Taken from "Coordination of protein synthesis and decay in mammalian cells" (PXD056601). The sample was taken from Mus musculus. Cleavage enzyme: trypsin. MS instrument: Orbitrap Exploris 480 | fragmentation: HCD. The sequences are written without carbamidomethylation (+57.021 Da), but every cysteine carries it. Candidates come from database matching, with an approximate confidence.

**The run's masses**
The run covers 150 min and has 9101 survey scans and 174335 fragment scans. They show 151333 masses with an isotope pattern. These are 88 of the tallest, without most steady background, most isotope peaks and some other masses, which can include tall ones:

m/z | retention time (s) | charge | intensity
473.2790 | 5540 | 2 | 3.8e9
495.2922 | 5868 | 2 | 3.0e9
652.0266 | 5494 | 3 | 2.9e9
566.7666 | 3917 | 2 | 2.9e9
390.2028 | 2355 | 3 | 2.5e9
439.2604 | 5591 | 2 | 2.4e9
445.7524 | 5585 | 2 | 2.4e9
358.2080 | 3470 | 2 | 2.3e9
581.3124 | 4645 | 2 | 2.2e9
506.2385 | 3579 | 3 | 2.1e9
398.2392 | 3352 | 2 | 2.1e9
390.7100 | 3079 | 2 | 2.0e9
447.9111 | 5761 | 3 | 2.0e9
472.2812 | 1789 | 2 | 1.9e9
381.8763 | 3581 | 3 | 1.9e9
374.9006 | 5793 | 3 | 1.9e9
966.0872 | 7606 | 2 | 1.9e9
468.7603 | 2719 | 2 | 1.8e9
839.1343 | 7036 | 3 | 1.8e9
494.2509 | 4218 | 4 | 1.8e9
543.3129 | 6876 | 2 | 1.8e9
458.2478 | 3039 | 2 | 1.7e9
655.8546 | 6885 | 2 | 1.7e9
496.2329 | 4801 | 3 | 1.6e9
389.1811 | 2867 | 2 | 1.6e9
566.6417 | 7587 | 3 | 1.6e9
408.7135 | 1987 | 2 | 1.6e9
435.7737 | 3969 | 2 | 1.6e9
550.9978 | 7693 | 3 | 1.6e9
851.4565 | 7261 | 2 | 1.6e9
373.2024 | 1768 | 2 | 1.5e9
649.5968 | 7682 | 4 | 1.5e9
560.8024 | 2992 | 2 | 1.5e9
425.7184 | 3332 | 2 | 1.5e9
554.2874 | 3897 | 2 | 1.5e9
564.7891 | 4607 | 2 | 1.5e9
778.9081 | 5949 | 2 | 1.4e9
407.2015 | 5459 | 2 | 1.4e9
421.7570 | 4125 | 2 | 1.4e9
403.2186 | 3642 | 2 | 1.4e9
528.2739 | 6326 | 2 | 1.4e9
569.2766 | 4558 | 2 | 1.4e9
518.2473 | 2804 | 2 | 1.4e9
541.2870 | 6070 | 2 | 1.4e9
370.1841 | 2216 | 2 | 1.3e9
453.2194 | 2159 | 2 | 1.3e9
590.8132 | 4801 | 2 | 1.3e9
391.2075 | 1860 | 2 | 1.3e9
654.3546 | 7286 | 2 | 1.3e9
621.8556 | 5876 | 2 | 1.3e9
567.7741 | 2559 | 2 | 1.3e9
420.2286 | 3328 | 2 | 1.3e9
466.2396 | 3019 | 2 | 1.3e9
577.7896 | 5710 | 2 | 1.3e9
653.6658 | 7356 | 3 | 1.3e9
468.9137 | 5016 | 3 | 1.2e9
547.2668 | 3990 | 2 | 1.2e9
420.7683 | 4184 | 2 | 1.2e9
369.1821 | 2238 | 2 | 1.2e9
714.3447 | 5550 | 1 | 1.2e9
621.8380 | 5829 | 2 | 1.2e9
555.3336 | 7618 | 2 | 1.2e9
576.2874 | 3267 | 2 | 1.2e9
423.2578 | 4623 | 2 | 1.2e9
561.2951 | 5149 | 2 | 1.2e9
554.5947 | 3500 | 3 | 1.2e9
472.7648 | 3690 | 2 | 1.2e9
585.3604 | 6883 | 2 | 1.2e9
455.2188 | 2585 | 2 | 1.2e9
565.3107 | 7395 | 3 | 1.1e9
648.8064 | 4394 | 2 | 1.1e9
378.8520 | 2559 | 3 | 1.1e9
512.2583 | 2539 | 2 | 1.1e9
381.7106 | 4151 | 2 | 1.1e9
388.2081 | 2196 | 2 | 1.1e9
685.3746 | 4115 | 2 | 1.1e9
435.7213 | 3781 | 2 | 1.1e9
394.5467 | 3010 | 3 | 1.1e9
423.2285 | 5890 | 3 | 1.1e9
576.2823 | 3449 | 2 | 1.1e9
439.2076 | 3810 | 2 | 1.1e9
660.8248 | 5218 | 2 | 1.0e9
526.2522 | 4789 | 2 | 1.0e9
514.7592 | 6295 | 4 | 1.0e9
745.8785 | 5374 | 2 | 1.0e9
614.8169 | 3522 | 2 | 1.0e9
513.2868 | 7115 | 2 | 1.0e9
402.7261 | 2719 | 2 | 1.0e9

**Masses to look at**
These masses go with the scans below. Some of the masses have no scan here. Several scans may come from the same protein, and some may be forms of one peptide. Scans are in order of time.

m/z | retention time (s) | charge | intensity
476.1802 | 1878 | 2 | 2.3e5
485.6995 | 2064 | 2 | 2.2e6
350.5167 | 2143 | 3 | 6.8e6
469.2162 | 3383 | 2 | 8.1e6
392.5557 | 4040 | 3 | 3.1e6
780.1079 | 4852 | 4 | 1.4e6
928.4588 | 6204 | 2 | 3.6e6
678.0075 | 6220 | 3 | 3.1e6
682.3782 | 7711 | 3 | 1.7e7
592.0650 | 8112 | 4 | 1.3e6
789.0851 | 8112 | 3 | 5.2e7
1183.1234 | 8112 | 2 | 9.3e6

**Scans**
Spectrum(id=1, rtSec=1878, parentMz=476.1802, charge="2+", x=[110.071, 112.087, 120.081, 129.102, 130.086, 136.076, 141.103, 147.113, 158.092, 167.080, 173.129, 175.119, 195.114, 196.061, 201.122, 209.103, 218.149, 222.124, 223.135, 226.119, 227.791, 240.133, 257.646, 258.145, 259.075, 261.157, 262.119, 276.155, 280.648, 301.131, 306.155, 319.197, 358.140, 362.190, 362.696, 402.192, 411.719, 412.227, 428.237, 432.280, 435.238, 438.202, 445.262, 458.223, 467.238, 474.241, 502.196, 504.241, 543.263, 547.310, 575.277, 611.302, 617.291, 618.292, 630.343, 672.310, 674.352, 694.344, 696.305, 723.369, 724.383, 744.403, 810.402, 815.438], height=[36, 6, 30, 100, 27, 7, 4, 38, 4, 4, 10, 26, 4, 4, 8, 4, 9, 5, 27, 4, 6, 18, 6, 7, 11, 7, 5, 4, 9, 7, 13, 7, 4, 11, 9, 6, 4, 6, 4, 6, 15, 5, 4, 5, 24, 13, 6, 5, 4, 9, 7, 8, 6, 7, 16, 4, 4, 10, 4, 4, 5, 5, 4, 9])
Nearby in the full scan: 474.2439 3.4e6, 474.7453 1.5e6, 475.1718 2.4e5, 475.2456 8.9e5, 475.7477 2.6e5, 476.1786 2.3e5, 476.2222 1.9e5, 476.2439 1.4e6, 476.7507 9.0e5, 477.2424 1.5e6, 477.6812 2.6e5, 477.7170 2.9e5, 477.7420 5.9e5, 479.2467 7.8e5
Proposed sequence: QDNCGDSR [0.75]; alternatively something unlisted [0.25]
Peak assignments: imm(R-NH3) 112.09 | y1-NH3 158.09 | y1 175.12 | b3 358.14

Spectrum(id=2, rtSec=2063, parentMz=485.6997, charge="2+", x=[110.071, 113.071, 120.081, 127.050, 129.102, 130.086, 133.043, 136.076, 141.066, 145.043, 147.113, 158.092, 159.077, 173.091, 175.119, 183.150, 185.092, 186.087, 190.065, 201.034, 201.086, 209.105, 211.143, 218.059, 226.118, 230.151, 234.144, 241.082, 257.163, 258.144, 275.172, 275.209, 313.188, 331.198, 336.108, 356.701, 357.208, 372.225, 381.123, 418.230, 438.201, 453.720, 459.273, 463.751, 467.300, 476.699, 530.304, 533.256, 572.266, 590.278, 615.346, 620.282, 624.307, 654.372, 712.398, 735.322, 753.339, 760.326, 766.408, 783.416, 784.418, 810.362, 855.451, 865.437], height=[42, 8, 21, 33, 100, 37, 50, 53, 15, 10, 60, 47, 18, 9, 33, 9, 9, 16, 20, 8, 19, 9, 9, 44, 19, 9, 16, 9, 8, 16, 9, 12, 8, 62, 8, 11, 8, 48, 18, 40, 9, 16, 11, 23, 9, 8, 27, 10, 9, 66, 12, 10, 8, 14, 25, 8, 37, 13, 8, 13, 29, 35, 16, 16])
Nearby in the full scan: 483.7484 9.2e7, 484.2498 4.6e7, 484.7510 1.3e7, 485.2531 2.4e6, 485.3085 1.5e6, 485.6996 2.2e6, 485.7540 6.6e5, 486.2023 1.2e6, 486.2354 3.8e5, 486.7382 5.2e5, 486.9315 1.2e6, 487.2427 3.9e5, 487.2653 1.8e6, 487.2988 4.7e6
Proposed sequence: CGYGDSPSK [0.99]
Peak assignments: y1-H2O 129.10 | y1-NH3 130.09 | a1 133.04 | imm(Y) 136.08 | y1 147.11 | SP internal 185.09 | a2 190.07 | b2 218.06 | y2 234.14 | y3-H2O 313.19 | y3 331.20 | b3 381.12 | y4 418.23 | precursor-H2O(2+) 476.70 | y5 533.26 | y6-H2O 572.27 | y6 590.28 | y7 753.34 | y8 810.36

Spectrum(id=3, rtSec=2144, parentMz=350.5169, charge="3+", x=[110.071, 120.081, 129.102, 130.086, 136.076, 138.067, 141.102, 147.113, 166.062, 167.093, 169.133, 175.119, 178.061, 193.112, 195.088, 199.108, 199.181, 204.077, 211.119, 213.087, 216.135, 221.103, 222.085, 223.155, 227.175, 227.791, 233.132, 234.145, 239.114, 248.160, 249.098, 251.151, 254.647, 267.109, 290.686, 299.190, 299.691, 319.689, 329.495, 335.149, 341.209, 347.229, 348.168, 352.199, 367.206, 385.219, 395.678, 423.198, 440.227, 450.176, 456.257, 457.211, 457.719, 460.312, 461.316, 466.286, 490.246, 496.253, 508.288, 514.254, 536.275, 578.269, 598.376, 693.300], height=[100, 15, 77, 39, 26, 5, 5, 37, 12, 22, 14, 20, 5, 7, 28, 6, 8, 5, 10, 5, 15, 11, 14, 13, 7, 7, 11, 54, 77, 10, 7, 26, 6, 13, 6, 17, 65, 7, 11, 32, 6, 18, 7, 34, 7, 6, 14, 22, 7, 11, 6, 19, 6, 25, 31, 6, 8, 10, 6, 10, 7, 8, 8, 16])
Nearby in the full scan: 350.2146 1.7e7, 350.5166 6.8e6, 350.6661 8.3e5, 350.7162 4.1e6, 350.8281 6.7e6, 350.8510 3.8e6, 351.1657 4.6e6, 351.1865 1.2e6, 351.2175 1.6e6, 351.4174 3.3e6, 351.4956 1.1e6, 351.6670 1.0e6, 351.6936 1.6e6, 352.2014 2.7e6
Proposed sequence: HLDGIEHTK [0.99]
Peak assignments: imm(H) 110.07 | y1-H2O 129.10 | y1-NH3 130.09 | y1 147.11 | y3(2+) 193.11 | a2 223.16 | y2 248.16 | b2 251.15 | b3-H2O 348.17 | y3-H2O 367.21 | y3 385.22 | b4 423.20 | y4-H2O 496.25 | a5 508.29 | y4 514.25 | b5 536.28

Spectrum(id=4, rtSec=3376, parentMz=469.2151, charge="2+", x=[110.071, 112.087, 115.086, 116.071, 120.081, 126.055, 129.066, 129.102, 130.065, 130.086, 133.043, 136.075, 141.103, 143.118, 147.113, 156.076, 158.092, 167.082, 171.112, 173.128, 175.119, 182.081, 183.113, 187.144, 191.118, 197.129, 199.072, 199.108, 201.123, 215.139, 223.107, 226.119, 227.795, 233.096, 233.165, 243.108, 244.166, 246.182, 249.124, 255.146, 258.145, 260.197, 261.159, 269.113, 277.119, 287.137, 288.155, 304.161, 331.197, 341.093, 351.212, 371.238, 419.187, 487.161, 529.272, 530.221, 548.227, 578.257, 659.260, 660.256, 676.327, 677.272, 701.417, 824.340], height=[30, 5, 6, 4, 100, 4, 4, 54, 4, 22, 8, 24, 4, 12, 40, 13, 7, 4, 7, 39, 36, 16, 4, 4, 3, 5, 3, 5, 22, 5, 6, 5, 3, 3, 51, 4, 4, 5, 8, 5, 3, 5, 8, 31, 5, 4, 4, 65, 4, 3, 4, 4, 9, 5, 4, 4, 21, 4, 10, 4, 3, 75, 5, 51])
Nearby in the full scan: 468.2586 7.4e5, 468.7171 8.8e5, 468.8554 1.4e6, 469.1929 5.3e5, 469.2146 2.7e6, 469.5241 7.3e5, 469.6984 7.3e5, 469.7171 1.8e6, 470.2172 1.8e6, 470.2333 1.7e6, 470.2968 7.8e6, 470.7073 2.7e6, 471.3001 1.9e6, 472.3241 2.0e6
Proposed sequence: LFEEDER [0.99]
Peak assignments: imm(R-NH3) 112.09 | imm(F) 120.08 | y1-NH3 158.09 | y1 175.12 | a2 233.17 | FE-CO internal 249.12 | b2 261.16 | FE internal 277.12 | y2-NH3 287.14 | y2 304.16 | y3 419.19 | y4-H2O 530.22 | y4 548.23 | y5-H2O 659.26 | y5 677.27 | y6 824.34

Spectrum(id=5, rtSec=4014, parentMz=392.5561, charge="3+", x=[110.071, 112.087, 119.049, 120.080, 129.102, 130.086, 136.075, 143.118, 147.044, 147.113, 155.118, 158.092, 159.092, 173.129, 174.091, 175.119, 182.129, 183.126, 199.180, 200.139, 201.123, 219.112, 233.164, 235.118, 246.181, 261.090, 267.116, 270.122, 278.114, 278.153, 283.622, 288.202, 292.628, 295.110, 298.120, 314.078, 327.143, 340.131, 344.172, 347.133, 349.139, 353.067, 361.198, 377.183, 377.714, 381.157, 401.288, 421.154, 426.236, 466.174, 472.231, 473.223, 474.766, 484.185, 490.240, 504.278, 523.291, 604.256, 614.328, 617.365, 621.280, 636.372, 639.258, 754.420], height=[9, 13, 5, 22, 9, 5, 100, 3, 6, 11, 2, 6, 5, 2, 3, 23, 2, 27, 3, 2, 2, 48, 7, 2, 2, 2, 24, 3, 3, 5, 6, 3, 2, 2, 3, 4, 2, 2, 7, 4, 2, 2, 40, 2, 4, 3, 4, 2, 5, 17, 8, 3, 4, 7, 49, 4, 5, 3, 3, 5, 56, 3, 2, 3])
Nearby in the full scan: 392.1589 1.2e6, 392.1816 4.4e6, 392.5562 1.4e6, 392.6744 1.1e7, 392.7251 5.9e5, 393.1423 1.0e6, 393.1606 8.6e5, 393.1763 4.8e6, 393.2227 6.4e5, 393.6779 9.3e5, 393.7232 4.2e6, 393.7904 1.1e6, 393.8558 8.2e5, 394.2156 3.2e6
Proposed sequence: QVPPHIELSR [0.90]
Peak assignments: imm(H) 110.07 | imm(R-NH3) 112.09 | y1-NH3 158.09 | y1 175.12 | a2 200.14 | y6(2+) 377.71 | y7(2+) 426.24 | y8(2+) 474.77 | y4 504.28 | y5 617.37 | y6 754.42

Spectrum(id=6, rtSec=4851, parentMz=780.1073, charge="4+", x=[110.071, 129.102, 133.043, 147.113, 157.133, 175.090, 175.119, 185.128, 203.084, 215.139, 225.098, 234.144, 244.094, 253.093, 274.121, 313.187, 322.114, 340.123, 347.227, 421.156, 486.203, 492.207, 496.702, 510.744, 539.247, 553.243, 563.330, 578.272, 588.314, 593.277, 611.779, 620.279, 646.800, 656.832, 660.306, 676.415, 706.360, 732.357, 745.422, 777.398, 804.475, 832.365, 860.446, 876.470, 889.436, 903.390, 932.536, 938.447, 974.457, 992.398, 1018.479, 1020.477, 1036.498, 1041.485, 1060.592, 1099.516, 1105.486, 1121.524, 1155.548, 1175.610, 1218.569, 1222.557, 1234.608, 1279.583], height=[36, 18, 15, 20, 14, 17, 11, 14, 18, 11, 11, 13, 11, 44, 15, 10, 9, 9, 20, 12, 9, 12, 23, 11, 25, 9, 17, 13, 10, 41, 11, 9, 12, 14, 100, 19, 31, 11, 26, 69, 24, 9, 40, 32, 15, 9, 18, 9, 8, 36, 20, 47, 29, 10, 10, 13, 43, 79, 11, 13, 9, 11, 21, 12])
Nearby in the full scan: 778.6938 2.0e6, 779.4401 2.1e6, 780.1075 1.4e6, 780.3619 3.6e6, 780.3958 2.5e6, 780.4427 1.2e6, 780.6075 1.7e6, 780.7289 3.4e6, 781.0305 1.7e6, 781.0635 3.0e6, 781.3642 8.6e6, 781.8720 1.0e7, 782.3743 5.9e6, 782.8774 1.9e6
Proposed sequence: DHSSPFYSPSHNGLLADHHESLDNDVAR [0.90]
Peak assignments: imm(H) 110.07 | y1 175.12 | a2 225.10 | b2 253.09 | b3-H2O 322.11 | b3 340.12 | y10(2+) 578.27 | y11(2+) 646.80 | y8 889.44 | y17(2+) 938.45 | y9 1018.48 | y10 1155.55
Probably co-isolated: LAQIHIQQQDQCVAITEESK (3+, m/z 780.39): y1 147.11 | b2 185.13 | y2 234.14 | b3 313.19 | b5 563.33 | y5 593.28 | b6 676.42 | y6 706.36 | y7 777.40 | b7 804.48 | y8 876.47 | b8 932.54 | y9 1036.50 | b9 1060.59 | b10 1175.61 | y11 1279.58

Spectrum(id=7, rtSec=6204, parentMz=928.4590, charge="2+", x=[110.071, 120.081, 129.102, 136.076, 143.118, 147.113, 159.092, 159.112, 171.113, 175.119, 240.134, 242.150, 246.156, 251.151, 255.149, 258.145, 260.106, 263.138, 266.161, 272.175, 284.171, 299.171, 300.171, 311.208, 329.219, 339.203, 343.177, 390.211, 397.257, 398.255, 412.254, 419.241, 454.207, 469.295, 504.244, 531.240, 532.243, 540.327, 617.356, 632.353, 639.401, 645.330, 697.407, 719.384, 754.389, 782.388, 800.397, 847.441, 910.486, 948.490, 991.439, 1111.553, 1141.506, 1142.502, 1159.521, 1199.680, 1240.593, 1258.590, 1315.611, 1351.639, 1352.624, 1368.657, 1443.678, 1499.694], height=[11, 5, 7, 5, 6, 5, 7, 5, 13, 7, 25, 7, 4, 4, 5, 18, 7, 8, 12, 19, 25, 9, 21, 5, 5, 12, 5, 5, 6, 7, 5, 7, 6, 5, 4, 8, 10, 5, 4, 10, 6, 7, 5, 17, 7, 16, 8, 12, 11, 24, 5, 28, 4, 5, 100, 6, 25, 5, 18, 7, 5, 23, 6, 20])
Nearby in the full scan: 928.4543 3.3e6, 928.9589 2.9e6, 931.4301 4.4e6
Proposed sequence: WLLQGVPAGTAEEEEAR [0.99]
Peak assignments: imm(W) 159.09 | y1 175.12 | y2 246.16 | a2 272.18 | LQG internal 299.17 | b2 300.17 | LLQG internal 412.25 | y4 504.24 | b6 697.41 | y9 991.44 | y11-H2O 1141.51 | y11-NH3 1142.50 | y11 1159.52 | y12 1258.59 | y13 1315.61 | y14 1443.68

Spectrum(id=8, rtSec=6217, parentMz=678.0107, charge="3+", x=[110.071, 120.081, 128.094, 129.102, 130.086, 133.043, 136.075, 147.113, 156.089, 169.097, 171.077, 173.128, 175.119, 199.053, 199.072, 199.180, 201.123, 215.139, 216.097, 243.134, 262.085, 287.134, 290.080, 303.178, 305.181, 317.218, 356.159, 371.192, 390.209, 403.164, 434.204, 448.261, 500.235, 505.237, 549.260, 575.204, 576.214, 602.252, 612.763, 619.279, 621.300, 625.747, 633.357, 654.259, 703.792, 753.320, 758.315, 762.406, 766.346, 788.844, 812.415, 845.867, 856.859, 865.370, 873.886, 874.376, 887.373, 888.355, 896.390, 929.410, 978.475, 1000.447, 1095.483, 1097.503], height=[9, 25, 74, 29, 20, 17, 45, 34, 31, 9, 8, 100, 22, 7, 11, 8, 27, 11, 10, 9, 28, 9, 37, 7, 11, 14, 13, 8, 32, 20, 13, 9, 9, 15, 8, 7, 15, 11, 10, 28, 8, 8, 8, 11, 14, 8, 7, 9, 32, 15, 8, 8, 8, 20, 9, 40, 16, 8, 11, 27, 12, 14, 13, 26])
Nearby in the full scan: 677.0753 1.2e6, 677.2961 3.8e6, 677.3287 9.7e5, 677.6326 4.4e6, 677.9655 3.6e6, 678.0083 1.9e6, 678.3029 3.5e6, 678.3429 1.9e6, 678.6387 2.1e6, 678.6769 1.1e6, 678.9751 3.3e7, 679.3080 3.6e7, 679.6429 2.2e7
Proposed sequence: LEQEIQALESEESQISAK [0.90]
Peak assignments: y1-H2O 129.10 | y1-NH3 130.09 | y1 147.11 | y2-NH3 201.12 | a2 215.14 | b2 243.13 | y3 305.18 | b3 371.19 | b4 500.24 | y6 633.36 | y7 762.41 | b7 812.42 | y9 978.48

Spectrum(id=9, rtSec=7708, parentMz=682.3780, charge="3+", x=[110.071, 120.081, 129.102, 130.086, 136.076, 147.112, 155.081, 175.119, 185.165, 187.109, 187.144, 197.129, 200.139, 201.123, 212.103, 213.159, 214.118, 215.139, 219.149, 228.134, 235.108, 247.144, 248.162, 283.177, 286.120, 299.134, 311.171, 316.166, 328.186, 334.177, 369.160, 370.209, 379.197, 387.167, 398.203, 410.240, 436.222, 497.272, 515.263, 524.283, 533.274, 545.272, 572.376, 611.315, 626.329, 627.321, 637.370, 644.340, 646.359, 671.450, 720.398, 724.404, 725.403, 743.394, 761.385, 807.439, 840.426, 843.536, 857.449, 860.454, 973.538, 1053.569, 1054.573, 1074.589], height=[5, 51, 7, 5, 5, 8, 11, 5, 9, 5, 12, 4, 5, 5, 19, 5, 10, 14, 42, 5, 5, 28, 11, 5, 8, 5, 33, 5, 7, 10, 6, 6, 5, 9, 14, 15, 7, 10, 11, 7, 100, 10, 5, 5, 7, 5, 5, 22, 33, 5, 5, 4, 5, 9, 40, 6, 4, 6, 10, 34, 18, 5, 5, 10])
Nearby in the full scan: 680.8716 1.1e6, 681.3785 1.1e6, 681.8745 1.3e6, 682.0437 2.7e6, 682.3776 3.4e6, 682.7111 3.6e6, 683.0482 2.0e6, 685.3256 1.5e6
Proposed sequence: VFSPNVVNLTLVDLPGMTK as its M+1 isotope [0.90]
Peak assignments: imm(F) 120.08 | y1-H2O 129.10 | y1-NH3 130.09 | y1 147.11 | PG internal 155.08 | LV-CO internal 185.17 | LT-CO internal 187.14 | LT-H2O internal 197.13 | NL-CO internal 200.14 | PN internal 212.10 | LV internal 213.16 | NV internal 214.12 | LT internal 215.14 | a2 219.15 | NL internal 228.13 | FS internal 235.11 | b2 247.14 | y2 248.16 | PGM internal 286.12 | SPN internal 299.13 | PNV internal 311.17 | b3-H2O 316.17 | LVD internal 328.19 | b3 334.18 | y3 379.20 | PGMT internal 387.17 | SPNV internal 398.20 | PNVV internal 410.24 | y4 436.22 | y5-H2O 515.26 | PNVVN internal 524.28 | y5 533.27 | b5 545.27 | b6-H2O 626.33 | PNVVNL internal 637.37 | b6 644.34 | y6 646.36 | b7-H2O 725.40 | y7 761.39 | b8-NH3 840.43 | b8 857.45 | y8 860.45 | y9 973.54 | b10-H2O 1053.57 | b10-H2O isotope 1054.57 | y10 1074.59

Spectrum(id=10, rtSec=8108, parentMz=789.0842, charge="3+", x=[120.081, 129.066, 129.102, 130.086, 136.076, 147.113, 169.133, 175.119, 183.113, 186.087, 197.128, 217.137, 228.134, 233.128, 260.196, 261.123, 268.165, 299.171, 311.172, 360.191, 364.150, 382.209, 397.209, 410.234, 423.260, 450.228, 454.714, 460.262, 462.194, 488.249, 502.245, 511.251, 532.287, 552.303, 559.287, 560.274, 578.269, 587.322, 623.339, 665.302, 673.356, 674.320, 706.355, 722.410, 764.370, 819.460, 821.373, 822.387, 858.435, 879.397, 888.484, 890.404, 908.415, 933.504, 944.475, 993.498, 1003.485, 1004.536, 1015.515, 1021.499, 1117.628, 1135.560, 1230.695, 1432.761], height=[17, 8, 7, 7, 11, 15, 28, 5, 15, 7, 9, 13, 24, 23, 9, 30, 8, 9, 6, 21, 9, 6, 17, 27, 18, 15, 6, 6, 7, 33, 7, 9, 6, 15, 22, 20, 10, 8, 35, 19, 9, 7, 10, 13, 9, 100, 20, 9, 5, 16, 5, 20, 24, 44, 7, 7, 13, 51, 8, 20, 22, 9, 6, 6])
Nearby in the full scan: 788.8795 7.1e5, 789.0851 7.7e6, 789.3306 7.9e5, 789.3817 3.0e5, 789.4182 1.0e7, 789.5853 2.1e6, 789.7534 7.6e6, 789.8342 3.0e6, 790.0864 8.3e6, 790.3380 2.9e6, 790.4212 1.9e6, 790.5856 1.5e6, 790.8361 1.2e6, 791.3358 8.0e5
Proposed sequence: GAVPYVQAFDSLLANPVAEYLK [0.99]
Peak assignments: imm(F) 120.08 | b2 129.07 | y1-H2O 129.10 | y1-NH3 130.09 | imm(Y) 136.08 | y1 147.11 | VP-CO internal 169.13 | AN internal 186.09 | VP internal 197.13 | b3 228.13 | PY-CO internal 233.13 | y2 260.20 | PY internal 261.12 | AVP internal 268.17 | VQA internal 299.17 | NPV internal 311.17 | VPY internal 360.19 | AEY internal 364.15 | ANPV internal 382.21 | PVAE internal 397.21 | y7(2+) 410.23 | y3 423.26 | b5 488.25 | y4 552.30 | PYVQA internal 559.29 | PVAEY internal 560.27 | b6 587.32 | y5 623.34 | PVAEYL internal 673.36 | PYVQAF internal 706.36 | y6 722.41 | y7 819.46 | y8 933.50 | y9 1004.54 | y10 1117.63 | y11 1230.70

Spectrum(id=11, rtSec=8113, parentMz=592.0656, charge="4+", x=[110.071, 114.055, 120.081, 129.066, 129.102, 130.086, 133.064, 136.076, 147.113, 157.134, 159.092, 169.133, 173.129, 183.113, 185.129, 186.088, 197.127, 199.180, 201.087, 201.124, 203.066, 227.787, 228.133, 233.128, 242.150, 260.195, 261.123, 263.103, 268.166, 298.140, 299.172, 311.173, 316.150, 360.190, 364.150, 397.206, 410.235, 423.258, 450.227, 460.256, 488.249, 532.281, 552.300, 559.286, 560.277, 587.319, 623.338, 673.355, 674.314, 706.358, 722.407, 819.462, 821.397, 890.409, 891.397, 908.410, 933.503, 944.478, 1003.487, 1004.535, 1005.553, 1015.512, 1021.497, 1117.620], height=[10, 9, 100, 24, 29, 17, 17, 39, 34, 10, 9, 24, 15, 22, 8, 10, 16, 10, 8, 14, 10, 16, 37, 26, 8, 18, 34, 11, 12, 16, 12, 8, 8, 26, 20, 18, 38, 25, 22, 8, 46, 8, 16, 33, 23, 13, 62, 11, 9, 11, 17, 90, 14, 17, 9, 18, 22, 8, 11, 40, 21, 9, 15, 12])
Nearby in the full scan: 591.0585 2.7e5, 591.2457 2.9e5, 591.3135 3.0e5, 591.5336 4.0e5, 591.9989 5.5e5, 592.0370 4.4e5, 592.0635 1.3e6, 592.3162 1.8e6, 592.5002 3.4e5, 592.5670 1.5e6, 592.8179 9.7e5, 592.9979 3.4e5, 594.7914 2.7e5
Same neutral mass as scan 10, at another charge and at about the same time. Recurring here: scan 10's y4, y5, y6, y7, y7(2+), y8, y9 and y10.
Proposed sequence: GAVPYVQAFDSLLANPVAEYLK [0.99]
Peak assignments: imm(F) 120.08 | b2 129.07 | y1-H2O 129.10 | y1-NH3 130.09 | imm(Y) 136.08 | y1 147.11 | LA-CO internal 157.13 | VP-CO internal 169.13 | SL-CO internal 173.13 | SL-H2O internal 183.11 | LA internal 185.13 | AN internal 186.09 | VP internal 197.13 | AE internal 201.09 | SL internal 201.12 | DS internal 203.07 | b3 228.13 | PY-CO internal 233.13 | y2 260.20 | PY internal 261.12 | FD internal 263.10 | AVP internal 268.17 | DSL-H2O internal 298.14 | VQA internal 299.17 | NPV internal 311.17 | DSL internal 316.15 | VPY internal 360.19 | AEY internal 364.15 | PVAE internal 397.21 | y7(2+) 410.24 | y3 423.26 | a5 460.26 | b5 488.25 | y4 552.30 | PYVQA internal 559.29 | b6 587.32 | y5 623.34 | PVAEYL internal 673.36 | PYVQAF internal 706.36 | y6 722.41 | y7 819.46 | y8 933.50 | y9 1004.54 | y10 1117.62

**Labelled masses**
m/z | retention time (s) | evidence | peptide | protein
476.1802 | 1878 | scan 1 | QDNCGDSR (uncertain) | Pakap, if the peptide is right
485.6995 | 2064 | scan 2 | CGYGDSPSK | Cap1
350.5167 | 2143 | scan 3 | HLDGIEHTK | Pakap
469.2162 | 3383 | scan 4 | LFEEDER | Pakap
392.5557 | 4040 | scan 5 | QVPPHIELSR | Pakap
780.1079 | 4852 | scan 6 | DHSSPFYSPSHNGLLADHHESLDNDVAR | Pakap
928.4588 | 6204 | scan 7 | WLLQGVPAGTAEEEEAR | Pakap
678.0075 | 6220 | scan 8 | LEQEIQALESEESQISAK | Pakap
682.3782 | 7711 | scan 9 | VFSPNVVNLTLVDLPGMTK as its M+1 isotope | Dnm1l
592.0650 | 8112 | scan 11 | GAVPYVQAFDSLLANPVAEYLK | Cap1
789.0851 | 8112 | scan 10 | GAVPYVQAFDSLLANPVAEYLK | Cap1
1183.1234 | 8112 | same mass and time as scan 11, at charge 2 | GAVPYVQAFDSLLANPVAEYLK | Cap1

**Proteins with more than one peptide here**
- Scans 2, 10 and 11: 2 peptides of Adenylyl cyclase-associated protein 1 (Cap1, P40124). These scans cover residues 29-59 of its 474 residues.
- Scans 3, 4, 5, 6, 7 and 8: 6 peptides of PALM2-AKAP2 fusion protein (Pakap, O54931). These scans cover residues 50-66, 87-104, 220-247, 306-315, 389-395 and 522-530 of its 1089 residues. Scan 1 may belong here too.